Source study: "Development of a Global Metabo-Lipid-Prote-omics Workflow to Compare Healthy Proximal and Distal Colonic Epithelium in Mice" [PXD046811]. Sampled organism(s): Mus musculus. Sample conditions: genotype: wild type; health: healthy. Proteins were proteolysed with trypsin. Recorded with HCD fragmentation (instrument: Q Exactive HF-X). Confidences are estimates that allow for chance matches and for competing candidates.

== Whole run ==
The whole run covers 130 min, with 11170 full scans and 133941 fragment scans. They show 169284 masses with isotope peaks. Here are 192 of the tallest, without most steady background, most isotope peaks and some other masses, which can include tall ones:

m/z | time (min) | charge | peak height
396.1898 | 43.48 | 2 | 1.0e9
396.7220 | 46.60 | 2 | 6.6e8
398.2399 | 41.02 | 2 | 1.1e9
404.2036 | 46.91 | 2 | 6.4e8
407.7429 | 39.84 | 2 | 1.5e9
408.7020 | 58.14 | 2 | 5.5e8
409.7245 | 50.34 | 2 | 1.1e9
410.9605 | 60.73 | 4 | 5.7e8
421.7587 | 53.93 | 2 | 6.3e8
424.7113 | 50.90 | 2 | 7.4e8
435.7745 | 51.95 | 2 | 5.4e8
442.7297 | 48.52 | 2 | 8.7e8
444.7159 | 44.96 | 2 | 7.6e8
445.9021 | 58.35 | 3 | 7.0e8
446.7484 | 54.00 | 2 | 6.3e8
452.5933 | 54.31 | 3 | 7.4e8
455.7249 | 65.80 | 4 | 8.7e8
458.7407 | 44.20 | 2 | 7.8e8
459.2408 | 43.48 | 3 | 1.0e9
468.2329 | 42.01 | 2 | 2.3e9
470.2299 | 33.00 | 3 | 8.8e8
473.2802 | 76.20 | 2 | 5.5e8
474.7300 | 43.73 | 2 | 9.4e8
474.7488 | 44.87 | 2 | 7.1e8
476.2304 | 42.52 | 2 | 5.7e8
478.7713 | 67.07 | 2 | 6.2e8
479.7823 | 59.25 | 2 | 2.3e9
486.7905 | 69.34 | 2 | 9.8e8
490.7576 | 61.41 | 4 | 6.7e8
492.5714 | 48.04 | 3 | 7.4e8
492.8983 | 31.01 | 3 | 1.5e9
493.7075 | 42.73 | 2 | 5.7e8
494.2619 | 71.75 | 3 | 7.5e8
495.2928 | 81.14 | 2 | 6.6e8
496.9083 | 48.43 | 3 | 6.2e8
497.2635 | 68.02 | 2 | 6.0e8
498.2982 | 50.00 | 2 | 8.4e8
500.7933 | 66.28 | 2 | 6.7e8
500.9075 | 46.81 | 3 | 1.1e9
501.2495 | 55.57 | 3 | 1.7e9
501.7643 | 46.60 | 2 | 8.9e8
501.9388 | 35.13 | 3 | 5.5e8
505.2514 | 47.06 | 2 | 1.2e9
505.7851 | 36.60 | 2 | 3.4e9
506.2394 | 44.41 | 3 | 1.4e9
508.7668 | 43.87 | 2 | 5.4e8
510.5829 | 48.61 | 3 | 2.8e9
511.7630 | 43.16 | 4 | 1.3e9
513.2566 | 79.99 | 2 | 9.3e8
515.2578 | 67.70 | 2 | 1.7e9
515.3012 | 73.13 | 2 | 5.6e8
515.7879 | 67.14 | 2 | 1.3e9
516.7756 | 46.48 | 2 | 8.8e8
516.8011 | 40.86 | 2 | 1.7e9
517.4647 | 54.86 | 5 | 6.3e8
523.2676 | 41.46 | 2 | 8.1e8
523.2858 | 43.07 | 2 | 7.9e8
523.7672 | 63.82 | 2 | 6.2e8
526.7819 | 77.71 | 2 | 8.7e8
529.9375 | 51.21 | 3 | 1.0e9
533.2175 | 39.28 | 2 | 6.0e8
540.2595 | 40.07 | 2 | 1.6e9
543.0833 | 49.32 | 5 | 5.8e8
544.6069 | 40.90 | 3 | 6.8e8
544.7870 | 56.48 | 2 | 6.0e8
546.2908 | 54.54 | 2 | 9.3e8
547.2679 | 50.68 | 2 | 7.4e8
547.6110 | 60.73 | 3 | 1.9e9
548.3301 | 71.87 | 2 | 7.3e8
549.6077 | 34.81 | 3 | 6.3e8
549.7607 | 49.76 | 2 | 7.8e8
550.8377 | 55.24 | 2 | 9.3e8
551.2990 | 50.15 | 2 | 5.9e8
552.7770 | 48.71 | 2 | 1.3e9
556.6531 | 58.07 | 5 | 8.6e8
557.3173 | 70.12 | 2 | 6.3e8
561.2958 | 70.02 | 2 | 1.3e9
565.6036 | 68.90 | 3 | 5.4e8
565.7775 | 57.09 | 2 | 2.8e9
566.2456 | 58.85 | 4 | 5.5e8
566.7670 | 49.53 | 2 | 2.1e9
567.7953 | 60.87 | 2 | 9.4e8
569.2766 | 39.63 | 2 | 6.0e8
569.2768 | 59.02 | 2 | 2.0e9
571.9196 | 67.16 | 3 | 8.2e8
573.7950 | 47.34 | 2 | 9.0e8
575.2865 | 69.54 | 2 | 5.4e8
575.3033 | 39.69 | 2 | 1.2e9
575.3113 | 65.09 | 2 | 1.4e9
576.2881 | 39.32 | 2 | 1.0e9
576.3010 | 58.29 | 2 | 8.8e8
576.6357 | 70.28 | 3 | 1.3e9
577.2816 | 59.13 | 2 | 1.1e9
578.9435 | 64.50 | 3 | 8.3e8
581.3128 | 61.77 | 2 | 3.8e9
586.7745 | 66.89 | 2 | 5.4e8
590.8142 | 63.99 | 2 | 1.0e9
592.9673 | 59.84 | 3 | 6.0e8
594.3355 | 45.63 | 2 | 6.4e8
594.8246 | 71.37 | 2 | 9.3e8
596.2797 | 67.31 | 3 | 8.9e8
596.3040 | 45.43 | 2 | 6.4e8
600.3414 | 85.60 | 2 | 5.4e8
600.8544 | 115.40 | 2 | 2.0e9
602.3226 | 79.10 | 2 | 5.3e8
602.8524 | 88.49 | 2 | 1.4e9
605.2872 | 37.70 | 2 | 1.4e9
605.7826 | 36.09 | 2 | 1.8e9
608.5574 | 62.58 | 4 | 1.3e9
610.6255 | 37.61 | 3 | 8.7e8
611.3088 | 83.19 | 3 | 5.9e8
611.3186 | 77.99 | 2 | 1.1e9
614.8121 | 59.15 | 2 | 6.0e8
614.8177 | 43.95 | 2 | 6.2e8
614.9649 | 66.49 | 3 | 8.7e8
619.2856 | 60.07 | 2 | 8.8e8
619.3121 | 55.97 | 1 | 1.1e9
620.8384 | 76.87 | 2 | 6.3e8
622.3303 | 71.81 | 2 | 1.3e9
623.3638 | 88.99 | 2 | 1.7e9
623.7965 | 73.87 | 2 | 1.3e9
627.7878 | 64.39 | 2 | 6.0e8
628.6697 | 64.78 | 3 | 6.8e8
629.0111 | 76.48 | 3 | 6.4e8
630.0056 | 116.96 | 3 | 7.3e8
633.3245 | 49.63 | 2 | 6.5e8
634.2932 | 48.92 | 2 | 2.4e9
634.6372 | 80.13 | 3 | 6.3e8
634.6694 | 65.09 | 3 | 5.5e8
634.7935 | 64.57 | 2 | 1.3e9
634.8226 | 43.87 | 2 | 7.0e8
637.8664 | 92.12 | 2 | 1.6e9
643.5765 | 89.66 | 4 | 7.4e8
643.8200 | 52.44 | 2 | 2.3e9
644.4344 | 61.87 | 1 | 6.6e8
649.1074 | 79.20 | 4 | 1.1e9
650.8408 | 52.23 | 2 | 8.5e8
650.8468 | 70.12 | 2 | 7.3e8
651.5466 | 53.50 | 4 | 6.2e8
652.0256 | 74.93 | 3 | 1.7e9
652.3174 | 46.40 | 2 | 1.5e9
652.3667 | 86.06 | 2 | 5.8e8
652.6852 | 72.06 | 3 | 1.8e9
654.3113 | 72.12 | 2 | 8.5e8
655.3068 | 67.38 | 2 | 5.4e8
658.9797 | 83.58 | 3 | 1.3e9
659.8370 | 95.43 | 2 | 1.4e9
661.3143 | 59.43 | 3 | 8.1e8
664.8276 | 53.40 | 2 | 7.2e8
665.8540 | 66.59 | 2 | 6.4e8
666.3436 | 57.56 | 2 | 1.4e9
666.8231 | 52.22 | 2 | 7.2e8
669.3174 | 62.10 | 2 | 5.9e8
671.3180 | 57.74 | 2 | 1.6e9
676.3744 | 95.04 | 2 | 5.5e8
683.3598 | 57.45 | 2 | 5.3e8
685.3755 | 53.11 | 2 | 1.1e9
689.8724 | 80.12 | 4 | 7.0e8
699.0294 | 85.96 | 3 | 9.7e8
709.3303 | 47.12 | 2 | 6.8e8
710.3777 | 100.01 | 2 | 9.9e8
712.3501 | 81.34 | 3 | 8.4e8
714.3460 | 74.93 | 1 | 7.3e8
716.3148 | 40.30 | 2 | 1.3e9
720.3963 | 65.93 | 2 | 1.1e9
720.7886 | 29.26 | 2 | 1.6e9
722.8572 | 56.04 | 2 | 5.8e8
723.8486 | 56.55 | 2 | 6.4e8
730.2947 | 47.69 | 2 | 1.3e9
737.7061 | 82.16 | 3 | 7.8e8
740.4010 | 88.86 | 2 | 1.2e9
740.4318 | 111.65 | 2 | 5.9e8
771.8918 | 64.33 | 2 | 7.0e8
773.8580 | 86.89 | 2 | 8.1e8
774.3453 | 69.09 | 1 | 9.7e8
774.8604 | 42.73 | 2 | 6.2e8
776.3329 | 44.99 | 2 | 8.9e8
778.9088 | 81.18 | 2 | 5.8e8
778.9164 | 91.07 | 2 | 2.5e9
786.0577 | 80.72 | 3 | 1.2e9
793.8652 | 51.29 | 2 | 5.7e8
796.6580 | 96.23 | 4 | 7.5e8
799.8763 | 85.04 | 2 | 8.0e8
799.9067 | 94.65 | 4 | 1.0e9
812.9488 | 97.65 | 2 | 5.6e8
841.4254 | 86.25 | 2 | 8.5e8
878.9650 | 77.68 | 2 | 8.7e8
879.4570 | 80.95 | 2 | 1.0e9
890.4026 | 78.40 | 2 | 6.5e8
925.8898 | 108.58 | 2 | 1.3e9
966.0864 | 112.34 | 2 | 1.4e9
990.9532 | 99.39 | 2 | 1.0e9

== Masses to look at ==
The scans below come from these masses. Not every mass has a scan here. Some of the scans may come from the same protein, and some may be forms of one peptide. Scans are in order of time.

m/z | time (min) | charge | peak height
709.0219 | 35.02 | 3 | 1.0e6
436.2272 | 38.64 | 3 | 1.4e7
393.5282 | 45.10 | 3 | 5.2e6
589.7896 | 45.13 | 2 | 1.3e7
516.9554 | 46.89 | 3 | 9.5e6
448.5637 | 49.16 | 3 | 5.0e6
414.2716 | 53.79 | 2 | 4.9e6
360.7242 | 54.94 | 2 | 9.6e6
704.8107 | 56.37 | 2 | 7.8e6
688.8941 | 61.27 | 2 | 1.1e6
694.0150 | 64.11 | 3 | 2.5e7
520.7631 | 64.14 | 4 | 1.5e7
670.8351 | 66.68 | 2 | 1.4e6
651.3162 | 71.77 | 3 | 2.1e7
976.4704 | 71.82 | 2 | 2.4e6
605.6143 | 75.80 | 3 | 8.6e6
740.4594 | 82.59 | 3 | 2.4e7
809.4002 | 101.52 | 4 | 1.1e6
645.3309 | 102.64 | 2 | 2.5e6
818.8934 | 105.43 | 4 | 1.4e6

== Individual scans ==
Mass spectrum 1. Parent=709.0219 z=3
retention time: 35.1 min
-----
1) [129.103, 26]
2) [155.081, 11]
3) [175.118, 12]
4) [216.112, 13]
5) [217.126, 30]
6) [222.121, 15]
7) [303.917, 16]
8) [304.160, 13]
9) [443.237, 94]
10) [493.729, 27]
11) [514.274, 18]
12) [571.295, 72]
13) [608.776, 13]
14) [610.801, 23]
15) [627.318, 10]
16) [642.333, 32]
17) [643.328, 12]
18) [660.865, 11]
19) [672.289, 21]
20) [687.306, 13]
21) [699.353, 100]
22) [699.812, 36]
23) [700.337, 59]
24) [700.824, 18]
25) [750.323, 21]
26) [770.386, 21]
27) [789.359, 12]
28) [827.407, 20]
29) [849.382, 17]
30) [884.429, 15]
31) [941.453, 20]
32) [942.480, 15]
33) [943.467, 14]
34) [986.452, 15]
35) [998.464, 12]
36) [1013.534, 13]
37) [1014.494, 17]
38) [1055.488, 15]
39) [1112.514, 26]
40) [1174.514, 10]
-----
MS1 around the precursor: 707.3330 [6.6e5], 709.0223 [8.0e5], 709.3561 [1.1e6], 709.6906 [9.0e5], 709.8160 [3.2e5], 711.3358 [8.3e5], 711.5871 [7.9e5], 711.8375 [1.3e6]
Assignment: GKGTVAAAASGAAGGGGGGAGAGAPGGGR
Confidence in the match: 90%
Peak labels: internal PG 155.081, y1 175.118, y5²⁺ 222.121, y5 443.237, y6 514.274, y7 571.295, y8 642.333, y9 699.353, y10 770.386, y11 827.407, y12 884.429, y13 941.453, y14 998.464, b13 1013.534, y15 1055.488, y16 1112.514

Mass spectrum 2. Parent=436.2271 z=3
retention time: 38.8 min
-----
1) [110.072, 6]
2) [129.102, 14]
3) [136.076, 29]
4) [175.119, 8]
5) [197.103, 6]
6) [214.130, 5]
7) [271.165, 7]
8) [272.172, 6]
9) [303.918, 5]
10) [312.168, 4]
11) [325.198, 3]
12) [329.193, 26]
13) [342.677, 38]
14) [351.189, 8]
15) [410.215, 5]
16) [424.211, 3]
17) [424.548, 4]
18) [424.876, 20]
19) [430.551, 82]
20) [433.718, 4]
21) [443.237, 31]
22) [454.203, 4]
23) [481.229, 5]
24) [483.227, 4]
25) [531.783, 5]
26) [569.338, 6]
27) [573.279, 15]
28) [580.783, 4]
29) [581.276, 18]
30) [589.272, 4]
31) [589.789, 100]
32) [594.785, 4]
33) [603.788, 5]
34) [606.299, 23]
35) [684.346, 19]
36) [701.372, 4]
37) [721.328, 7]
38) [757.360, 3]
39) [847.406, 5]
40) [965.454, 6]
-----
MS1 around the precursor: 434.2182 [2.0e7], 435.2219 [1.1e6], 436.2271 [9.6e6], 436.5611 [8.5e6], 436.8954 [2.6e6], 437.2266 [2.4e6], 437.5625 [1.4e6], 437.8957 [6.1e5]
Assignment: KGRPFDYNGPR
Confidence in the match: 99%
Peak labels: immonium Y 136.076, y1 175.119, internal GR 214.130, y2 272.172, y3-NH3 312.168, b3-NH3 325.198, y3 329.193, b6-NH3²⁺ 342.677, b6²⁺ 351.189, b7-NH3²⁺ 424.211, parent-NH3³⁺ 430.551, y4 443.237, b8-NH3²⁺ 481.229, y8²⁺ 483.227, y10-H2O²⁺ 580.783, y10-NH3²⁺ 581.276, y5-NH3 589.272, y10²⁺ 589.789, y5 606.299, b6-NH3 684.346, b6 701.372, y6 721.328, b7-NH3 847.406, y8 965.454

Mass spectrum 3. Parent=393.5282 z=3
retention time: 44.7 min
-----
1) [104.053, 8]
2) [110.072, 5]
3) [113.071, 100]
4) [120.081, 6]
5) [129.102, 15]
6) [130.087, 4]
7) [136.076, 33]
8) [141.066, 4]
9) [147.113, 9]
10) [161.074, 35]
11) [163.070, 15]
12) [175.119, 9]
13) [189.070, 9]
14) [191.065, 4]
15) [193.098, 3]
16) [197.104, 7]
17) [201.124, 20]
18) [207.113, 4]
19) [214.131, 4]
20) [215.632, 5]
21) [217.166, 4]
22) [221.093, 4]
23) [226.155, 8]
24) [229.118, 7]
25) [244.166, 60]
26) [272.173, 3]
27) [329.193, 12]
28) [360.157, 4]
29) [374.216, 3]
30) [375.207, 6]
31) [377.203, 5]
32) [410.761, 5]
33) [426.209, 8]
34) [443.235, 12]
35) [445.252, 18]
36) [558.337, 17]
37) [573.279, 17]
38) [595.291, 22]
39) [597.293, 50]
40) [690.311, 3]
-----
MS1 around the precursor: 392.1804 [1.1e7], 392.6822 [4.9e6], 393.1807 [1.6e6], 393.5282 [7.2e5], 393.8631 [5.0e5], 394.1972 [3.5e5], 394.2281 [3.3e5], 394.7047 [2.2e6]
Relative to scan 2, this peptide measures about 128.10 Da lighter. Recurring here: scan 2's y1, y2, y3 and y4. Moved by the same mass: scan 2's b6 to 573.279 (b5 here).
Assignment: GRPFDYNGPR
Confidence in the match: 99%
Peak labels: immonium F 120.081, immonium Y 136.076, y1 175.119, b2-NH3 197.104, b2 214.131, y2 272.173, y3 329.193, b6-NH3²⁺ 360.157, y4-NH3 426.209, y4 443.235, b5 573.279

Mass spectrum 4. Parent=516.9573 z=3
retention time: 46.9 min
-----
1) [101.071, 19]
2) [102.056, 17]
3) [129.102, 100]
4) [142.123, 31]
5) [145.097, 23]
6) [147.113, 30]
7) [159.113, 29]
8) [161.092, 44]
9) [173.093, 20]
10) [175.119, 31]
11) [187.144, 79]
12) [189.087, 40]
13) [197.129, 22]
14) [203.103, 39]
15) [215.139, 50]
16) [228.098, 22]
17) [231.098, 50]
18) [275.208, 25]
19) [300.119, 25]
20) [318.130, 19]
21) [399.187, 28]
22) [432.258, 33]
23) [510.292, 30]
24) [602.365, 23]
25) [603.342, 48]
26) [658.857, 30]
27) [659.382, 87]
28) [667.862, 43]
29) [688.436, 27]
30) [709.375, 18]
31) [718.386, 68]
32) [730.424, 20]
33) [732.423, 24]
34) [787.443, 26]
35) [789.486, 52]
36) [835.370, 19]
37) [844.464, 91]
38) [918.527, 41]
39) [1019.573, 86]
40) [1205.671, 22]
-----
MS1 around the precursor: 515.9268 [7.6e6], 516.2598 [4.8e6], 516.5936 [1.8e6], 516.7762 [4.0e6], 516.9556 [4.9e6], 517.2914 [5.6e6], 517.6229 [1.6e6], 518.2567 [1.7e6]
Assignment: ITESVTETAQTIKK
Confidence in the match: 90%
Peak labels: immonium Q 101.071, immonium E 102.056, y1-H2O 129.102, internal TA-CO 145.097, y1 147.113, internal TA 173.093, a2 187.144, b2-H2O 197.129, internal TE-CO 203.103, b2 215.139, internal TE 231.098, y2 275.208, internal TES-H2O 300.119, internal TES 318.130, y9²⁺ 510.292, y11²⁺ 603.342, y12-H2O²⁺ 658.857, y12²⁺ 667.862, y6 688.436, y13-H2O²⁺ 709.375, y13²⁺ 718.386, y7 789.486, y8 918.527, y9 1019.573, y11 1205.671
Probable second peptide in the scan: TSGGAGGLGSLR/2 at m/z 516.78, with y1 175.119, b2 189.087, y4 432.258, y6 602.365, y7 659.382, y8 730.424, y9 787.443, y10 844.464

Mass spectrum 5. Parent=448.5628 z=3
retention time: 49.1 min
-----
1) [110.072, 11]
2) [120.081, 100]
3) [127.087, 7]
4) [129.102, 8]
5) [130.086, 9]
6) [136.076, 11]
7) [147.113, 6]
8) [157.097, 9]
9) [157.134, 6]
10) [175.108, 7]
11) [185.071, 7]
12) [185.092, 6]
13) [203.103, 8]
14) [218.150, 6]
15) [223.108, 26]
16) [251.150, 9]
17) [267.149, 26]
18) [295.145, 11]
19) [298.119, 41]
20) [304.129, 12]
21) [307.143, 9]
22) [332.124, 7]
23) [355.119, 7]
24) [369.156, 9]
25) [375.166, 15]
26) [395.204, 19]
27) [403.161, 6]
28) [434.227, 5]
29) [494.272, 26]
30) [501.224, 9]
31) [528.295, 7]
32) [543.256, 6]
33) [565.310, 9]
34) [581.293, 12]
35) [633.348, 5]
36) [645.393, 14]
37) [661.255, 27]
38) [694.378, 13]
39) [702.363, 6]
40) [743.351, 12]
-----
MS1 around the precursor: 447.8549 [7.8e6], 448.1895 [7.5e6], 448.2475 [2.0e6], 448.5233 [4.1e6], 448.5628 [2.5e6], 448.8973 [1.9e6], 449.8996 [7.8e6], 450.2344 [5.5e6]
Assignment: LHYEVSSPHFK
Confidence in the match: 99%
Peak labels: immonium H 110.072, immonium F 120.081, y1-H2O 129.102, y1-NH3 130.086, immonium Y 136.076, y1 147.113, b2 251.150, y4 528.295, b4 543.256, y6 702.363

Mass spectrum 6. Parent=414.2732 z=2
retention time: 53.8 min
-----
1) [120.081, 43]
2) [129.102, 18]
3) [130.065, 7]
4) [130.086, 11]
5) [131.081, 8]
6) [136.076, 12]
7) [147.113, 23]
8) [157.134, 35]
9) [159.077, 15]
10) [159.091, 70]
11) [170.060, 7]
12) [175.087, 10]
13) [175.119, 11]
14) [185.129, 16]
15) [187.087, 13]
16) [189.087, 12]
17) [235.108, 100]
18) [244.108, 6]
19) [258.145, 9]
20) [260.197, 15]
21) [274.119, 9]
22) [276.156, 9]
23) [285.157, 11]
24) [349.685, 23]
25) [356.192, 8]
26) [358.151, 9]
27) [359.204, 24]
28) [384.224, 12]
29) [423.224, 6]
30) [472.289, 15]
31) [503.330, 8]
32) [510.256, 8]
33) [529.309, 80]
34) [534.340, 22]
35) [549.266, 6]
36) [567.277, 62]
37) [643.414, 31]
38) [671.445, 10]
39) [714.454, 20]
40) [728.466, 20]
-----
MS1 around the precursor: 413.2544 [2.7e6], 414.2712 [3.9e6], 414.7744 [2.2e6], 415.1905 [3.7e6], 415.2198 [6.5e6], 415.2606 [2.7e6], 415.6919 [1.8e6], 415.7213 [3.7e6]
Assignment: LAGRGLIK
Confidence in the match: 90%
Peak labels: y1-H2O 129.102, y1-NH3 130.086, y1 147.113, a2 157.134, b2 185.129, y2 260.197
Probable second peptide in the scan: GGWGISPR/2 at m/z 415.22, with y1 175.119, b4 358.151, y3 359.204, y4 472.289, y5 529.309

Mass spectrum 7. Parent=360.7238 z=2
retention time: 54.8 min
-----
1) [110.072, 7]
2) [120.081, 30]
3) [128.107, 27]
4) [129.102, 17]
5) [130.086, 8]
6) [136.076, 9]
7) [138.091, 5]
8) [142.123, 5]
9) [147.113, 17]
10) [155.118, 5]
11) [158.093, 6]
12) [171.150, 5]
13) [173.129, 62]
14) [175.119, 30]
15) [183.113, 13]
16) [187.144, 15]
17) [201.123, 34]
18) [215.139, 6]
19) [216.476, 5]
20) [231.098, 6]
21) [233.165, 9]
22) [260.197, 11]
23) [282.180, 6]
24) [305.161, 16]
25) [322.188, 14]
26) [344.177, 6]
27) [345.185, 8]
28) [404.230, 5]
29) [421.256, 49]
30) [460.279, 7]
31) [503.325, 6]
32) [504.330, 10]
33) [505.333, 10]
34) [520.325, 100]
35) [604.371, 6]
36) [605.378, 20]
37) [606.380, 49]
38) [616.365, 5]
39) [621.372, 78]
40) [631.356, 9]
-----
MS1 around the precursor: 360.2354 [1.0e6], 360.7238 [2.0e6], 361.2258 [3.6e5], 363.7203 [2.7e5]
Assignment: VLAHLAP
Confidence in the match: 90%
Peak labels: immonium H 110.072, y3-H2O 282.180, internal LAH 322.188, b4 421.256, b6 605.378, y6 621.372

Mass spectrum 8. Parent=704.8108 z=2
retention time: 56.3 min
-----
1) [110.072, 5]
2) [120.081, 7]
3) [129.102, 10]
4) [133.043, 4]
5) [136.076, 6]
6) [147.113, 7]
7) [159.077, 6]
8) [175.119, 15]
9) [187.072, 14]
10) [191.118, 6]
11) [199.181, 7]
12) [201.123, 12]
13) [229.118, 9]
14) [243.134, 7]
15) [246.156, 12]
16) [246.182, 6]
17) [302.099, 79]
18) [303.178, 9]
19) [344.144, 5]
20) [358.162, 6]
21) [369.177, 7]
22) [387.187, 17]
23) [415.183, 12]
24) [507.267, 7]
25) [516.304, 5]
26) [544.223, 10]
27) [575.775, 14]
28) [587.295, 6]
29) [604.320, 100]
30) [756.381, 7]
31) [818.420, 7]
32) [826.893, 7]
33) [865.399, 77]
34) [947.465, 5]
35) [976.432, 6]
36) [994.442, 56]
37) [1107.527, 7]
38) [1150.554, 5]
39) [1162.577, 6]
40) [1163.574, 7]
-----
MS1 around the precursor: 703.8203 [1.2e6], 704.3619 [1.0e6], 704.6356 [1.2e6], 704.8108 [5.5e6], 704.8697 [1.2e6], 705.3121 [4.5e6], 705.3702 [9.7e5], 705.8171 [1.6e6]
Assignment: ADDLEC[Carbamidomethyl]TPGFQR
Confidence in the match: 99%
Peak labels: immonium F 120.081, immonium C(cam) 133.043, a2 159.077, y1 175.119, b2 187.072, internal DL-CO 201.123, internal DL 229.118, internal LE 243.134, b3 302.099, y2 303.178, internal DDL 344.144, internal DLE 358.162, a4 387.187, b4 415.183, y4 507.267, b5 544.223, y5-NH3 587.295, y5 604.320, y7 865.399, y8-H2O 976.432, y8 994.442, y9 1107.527

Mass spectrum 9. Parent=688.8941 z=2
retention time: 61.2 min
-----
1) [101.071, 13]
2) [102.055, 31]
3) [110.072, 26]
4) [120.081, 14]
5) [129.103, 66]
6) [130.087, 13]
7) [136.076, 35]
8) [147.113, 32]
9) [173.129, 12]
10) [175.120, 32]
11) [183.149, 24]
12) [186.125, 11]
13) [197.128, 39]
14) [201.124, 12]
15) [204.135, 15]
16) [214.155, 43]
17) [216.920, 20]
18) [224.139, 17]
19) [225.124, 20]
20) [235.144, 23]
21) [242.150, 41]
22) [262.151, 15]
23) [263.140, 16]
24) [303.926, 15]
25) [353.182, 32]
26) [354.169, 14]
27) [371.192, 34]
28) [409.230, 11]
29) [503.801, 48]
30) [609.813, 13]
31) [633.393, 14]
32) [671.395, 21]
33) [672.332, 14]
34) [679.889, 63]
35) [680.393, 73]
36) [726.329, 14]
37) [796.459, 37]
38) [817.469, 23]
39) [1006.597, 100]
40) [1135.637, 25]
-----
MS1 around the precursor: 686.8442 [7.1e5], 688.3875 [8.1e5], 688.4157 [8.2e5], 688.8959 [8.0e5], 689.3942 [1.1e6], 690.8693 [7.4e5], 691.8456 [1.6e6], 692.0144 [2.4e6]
Assignment: QLEPIYTSLGKK
Confidence in the match: 90%
Peak labels: a1 101.071, immonium E 102.055, y1-H2O 129.103, y1-NH3 130.087, immonium Y 136.076, y1 147.113, internal SL-CO 173.129, internal GK 186.125, internal SL 201.124, a2 214.155, b2-H2O 224.139, b2-NH3 225.124, b2 242.150, b3-H2O 353.182, b3-NH3 354.169, b3 371.192, y9²⁺ 503.801, y6 633.393, parent-H2O²⁺ 679.889, parent-H2O²⁺+i 680.393, y7 796.459, y9 1006.597, y10 1135.637

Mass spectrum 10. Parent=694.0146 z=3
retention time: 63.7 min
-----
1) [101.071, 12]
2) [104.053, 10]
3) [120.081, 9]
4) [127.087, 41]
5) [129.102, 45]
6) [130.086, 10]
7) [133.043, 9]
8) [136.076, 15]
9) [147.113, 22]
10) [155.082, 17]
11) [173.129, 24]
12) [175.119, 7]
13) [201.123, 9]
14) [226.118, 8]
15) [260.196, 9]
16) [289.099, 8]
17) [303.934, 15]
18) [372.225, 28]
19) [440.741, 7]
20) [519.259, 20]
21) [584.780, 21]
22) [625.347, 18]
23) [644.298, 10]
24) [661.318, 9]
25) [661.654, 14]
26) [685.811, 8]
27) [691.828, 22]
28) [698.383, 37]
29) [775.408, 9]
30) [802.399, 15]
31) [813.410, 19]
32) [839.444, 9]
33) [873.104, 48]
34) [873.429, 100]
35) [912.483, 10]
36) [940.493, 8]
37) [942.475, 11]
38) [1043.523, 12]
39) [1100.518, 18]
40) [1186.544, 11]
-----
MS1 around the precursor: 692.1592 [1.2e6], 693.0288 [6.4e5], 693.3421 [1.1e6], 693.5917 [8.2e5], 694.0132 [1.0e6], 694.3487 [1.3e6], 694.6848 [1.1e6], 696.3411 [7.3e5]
Assignment: KRNPEPWEMVDPTQPQK
Confidence in the match: 90%
Peak labels: immonium Q 101.071, immonium M 104.053, y1-H2O 129.102, y1-NH3 130.086, y1 147.113, y3 372.225, b8²⁺ 519.259, b9²⁺ 584.780, b5 625.347, b11²⁺ 691.828, y6 698.383, y7 813.410, y8 912.483, y9 1043.523

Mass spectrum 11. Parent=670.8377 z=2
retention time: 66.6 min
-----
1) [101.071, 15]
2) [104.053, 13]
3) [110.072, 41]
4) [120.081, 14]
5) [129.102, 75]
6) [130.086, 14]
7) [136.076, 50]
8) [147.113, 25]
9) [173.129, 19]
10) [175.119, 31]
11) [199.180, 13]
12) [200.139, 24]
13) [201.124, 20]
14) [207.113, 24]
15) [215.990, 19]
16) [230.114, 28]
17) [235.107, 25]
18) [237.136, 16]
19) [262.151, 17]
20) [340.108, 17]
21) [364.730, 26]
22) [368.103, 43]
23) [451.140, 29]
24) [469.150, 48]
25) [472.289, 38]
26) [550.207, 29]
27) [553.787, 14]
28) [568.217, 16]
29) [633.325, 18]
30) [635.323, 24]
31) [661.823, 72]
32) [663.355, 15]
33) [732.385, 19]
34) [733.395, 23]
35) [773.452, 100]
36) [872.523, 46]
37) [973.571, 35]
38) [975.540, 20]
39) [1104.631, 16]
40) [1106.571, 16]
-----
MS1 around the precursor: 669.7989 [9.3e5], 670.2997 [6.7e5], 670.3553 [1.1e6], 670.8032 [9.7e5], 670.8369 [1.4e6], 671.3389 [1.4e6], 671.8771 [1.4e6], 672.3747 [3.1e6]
Assignment: C[Pyro-carbamidomethyl]SHTVTSLPLSR
Confidence in the match: 70%
Peak labels: immonium H 110.072, internal TV-CO 173.129, y1 175.119, internal TV 201.124, y2 262.151, a3 340.108, b3 368.103, b4-H2O 451.140, b4 469.150, y4 472.289, b5-H2O 550.207, b5 568.217, y7 773.452, y8 872.523, y9 973.571

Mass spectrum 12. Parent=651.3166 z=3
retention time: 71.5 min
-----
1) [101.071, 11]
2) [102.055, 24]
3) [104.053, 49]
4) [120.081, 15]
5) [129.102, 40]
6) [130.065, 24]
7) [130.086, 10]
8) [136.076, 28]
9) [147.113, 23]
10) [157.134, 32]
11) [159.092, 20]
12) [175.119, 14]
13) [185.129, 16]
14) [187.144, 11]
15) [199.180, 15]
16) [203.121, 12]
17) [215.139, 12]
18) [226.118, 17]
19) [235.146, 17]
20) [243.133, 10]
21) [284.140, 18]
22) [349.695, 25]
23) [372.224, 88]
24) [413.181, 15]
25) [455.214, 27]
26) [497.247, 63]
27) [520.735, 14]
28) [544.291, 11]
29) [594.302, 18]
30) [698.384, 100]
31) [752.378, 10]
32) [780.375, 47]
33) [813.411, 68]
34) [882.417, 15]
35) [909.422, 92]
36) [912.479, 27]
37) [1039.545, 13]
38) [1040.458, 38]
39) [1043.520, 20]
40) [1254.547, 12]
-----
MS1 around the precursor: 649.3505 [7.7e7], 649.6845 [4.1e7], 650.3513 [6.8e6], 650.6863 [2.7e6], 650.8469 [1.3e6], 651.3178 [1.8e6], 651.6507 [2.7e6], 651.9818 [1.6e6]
Against scan 10, this peptide measures about 128.09 Da lighter. Recurring here: that scan's y1, y3, y6, y7, y8 and y9. Moved by the same mass, divided by the ion's charge: that scan's b5 to 497.247 (b4 here), b8²⁺ to 455.214 (b7²⁺ here), b9²⁺ to 520.735 (b8²⁺ here).
Assignment: RNPEPWEMVDPTQPQK
Confidence in the match: 99%
Peak labels: immonium Q 101.071, immonium E 102.055, immonium M 104.053, y1-H2O 129.102, y1-NH3 130.086, y1 147.113, immonium W 159.092, internal QP 226.118, internal PW 284.140, y6²⁺ 349.695, y3 372.224, internal EPW 413.181, b7²⁺ 455.214, b4 497.247, b8²⁺ 520.735, b5 594.302, y6 698.384, b6 780.375, y7 813.411, b7 909.422, y8 912.479, b8 1040.458, y9 1043.520, b10 1254.547

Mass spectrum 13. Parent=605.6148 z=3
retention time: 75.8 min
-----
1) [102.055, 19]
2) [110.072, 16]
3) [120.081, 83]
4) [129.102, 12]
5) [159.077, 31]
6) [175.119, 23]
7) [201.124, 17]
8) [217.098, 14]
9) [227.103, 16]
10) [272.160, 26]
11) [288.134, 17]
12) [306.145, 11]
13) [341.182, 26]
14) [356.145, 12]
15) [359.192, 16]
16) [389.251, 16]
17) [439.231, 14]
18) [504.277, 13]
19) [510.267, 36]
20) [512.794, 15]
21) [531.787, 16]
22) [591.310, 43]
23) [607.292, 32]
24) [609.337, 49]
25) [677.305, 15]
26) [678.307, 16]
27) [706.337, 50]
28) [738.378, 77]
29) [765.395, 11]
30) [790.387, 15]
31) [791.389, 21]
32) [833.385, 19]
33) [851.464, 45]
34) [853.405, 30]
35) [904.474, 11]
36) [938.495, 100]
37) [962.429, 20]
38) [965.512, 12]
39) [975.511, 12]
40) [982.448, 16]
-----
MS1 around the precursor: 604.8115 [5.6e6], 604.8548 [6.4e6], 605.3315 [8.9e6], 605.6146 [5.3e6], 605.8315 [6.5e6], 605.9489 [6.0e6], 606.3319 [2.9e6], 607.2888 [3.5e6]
Assignment: KFAMEPEEFDSDTLR
Confidence in the match: 99%
Peak labels: immonium E 102.055, immonium F 120.081, y1 175.119, internal EPE 356.145, y3 389.251, y4 504.277, y5 591.310, b5 607.292, y6 706.337, b7 833.385, y7 853.405, b8 962.429, y8 982.448
Probable second peptide in the scan: TGLSLEVATYR/2 at m/z 605.33, with b2 159.077, b3 272.160, b4 359.192, y3 439.231, y4 510.267, y5 609.337, y6 738.378, y7 851.464, y8 938.495

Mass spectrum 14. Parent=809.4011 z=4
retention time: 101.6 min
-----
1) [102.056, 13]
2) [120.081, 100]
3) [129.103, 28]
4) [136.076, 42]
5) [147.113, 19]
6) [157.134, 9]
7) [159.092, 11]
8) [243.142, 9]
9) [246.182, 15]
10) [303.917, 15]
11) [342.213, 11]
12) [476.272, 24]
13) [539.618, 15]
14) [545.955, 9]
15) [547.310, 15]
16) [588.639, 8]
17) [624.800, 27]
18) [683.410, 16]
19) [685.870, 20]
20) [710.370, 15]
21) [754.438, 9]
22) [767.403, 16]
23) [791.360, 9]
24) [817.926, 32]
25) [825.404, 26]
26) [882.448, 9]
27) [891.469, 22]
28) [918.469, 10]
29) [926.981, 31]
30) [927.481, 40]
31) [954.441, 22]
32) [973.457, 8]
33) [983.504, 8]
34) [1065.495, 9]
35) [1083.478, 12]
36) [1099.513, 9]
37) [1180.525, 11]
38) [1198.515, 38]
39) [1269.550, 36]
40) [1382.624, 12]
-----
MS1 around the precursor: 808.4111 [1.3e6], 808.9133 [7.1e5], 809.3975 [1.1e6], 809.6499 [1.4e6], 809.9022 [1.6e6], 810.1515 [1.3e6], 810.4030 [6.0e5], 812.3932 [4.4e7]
Assignment: NKVLEVAKDFPEYTFAIADEEDYATEVK
Confidence in the match: 99%
Peak labels: immonium E 102.056, immonium F 120.081, y1-H2O 129.103, immonium Y 136.076, y1 147.113, b2 243.142, y2 246.182, b3 342.213, y4 476.272, y5 547.310, b6 683.410, b12²⁺ 685.870, y6 710.370, b7 754.438, b13²⁺ 767.403, b14²⁺ 817.926, y7 825.404, b15-H2O²⁺ 882.448, b15²⁺ 891.469, b16-NH3²⁺ 918.469, b16²⁺ 926.981, b16²⁺+i 927.481, y8 954.441, y9 1083.478, y10 1198.515, y11 1269.550, y12 1382.624

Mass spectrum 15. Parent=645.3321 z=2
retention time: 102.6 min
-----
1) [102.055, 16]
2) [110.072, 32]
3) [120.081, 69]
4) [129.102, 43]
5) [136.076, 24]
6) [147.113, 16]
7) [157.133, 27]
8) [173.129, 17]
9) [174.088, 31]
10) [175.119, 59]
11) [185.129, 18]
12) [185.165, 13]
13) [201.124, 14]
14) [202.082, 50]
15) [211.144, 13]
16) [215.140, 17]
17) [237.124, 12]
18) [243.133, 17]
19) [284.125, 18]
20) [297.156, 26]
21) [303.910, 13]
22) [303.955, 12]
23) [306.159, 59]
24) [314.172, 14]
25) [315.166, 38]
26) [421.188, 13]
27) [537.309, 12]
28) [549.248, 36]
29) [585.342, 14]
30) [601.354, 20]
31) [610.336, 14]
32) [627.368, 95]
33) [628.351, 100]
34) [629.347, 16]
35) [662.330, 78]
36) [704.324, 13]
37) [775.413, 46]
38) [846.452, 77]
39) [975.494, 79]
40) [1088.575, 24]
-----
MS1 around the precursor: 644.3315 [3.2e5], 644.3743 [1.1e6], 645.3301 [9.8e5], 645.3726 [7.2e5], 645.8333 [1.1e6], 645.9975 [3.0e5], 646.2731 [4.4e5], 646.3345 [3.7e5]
Assignment: NSLEALLQDMR
Confidence in the match: 99%
Peak labels: immonium E 102.055, internal AL-CO 157.133, internal SL-CO 173.129, a2 174.088, y1 175.119, internal AL 185.129, internal SL 201.124, b2 202.082, internal LE-CO 215.140, internal LE 243.133, b3-H2O 297.156, y2 306.159, internal LEA 314.172, b3 315.166, y3 421.188, y4 549.248, y5 662.330, y6 775.413, y7 846.452, y8 975.494, y9 1088.575

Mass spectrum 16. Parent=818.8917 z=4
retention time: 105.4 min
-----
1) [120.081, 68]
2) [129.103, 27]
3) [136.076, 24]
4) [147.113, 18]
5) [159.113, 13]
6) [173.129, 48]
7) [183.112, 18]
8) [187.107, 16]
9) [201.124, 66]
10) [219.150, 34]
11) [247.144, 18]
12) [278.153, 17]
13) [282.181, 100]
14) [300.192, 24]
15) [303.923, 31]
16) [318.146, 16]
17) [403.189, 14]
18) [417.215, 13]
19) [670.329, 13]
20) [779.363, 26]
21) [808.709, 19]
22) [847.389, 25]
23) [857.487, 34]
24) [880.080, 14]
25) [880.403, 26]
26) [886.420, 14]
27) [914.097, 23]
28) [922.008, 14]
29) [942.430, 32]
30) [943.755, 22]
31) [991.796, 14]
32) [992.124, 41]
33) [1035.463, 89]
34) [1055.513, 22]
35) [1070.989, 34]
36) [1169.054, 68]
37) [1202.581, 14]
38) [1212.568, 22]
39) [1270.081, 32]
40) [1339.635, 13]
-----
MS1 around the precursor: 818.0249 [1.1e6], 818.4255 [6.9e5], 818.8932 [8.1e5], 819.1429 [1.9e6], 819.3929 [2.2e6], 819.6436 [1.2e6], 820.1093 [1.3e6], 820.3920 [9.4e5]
Assignment: LSVFSTVDSPVAPSDKGMDHFLYGLSDEMK
Confidence in the match: 99%
Peak labels: immonium F 120.081, y1-H2O 129.103, immonium Y 136.076, y1 147.113, internal SV-CO 159.113, a2 173.129, b2-H2O 183.112, internal SV 187.107, b2 201.124, internal VF-CO 219.150, internal VF 247.144, y2 278.153, b3-H2O 282.181, b3 300.192, y11²⁺ 670.329, y7 779.363, y22³⁺ 808.709, y24³⁺ 880.080, y8 942.430, y27³⁺ 991.796, y27³⁺+i 992.124, y18²⁺ 1035.463, y9 1055.513, y19²⁺ 1070.989, y21²⁺ 1169.054, y10 1202.581, y22²⁺ 1212.568, y23²⁺ 1270.081, y11 1339.635

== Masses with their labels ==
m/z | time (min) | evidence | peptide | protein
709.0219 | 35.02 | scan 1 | GKGTVAAAASGAAGGGGGGAGAGAPGGGR | Ints3
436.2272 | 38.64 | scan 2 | KGRPFDYNGPR | Pdia4
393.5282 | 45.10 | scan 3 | GRPFDYNGPR | Pdia4
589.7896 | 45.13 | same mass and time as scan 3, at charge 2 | GRPFDYNGPR | Pdia4
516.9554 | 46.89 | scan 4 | ITESVTETAQTIKK | Syap1
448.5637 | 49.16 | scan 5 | LHYEVSSPHFK | Cdh13
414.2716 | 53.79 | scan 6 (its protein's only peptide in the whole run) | LAGRGLIK | Med23 (rests on one peptide)
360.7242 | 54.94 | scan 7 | VLAHLAP | Ints3
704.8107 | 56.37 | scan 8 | ADDLEC[Carbamidomethyl]TPGFQR | Cdh13
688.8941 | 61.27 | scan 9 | QLEPIYTSLGKK | Pdia4
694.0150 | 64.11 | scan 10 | KRNPEPWEMVDPTQPQK | Nmes1
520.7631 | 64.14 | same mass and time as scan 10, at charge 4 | KRNPEPWEMVDPTQPQK | Nmes1
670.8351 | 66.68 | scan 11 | C[Pyro-carbamidomethyl]SHTVTSLPLSR (uncertain) | Vrk3, if the peptide is right
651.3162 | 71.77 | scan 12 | RNPEPWEMVDPTQPQK | Nmes1
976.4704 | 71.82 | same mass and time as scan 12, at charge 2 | RNPEPWEMVDPTQPQK | Nmes1
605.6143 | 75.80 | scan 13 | KFAMEPEEFDSDTLR | Pdia4
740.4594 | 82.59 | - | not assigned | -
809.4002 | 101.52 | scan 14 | NKVLEVAKDFPEYTFAIADEEDYATEVK | Pdia4
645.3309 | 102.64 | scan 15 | NSLEALLQDMR | Vrk3
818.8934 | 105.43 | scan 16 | LSVFSTVDSPVAPSDKGMDHFLYGLSDEMK | Pitrm1

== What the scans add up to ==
- Scans 1 and 7: 2 peptides of Integrator complex subunit 3 (Ints3, Q7TPD0). These scans cover residues 6-34 and 467-473 of its 1041 residues.
- Scans 2, 3, 9, 13 and 14: 5 peptides of Protein disulfide-isomerase A4 (Pdia4, P08003). These scans cover residues 253-263, 429-456, 478-492 and 553-564 of its 638 residues.
- Scans 5 and 8: 2 peptides of Cadherin-13 (Cdh13, Q9WTR5). These scans cover residues 22-33 and 64-74 of its 714 residues.
- Scans 10 and 12: 2 peptides of Normal mucosa of esophagus-specific gene 1 protein (Nmes1, Q810Q5). These scans cover residues 45-61 of its 83 residues.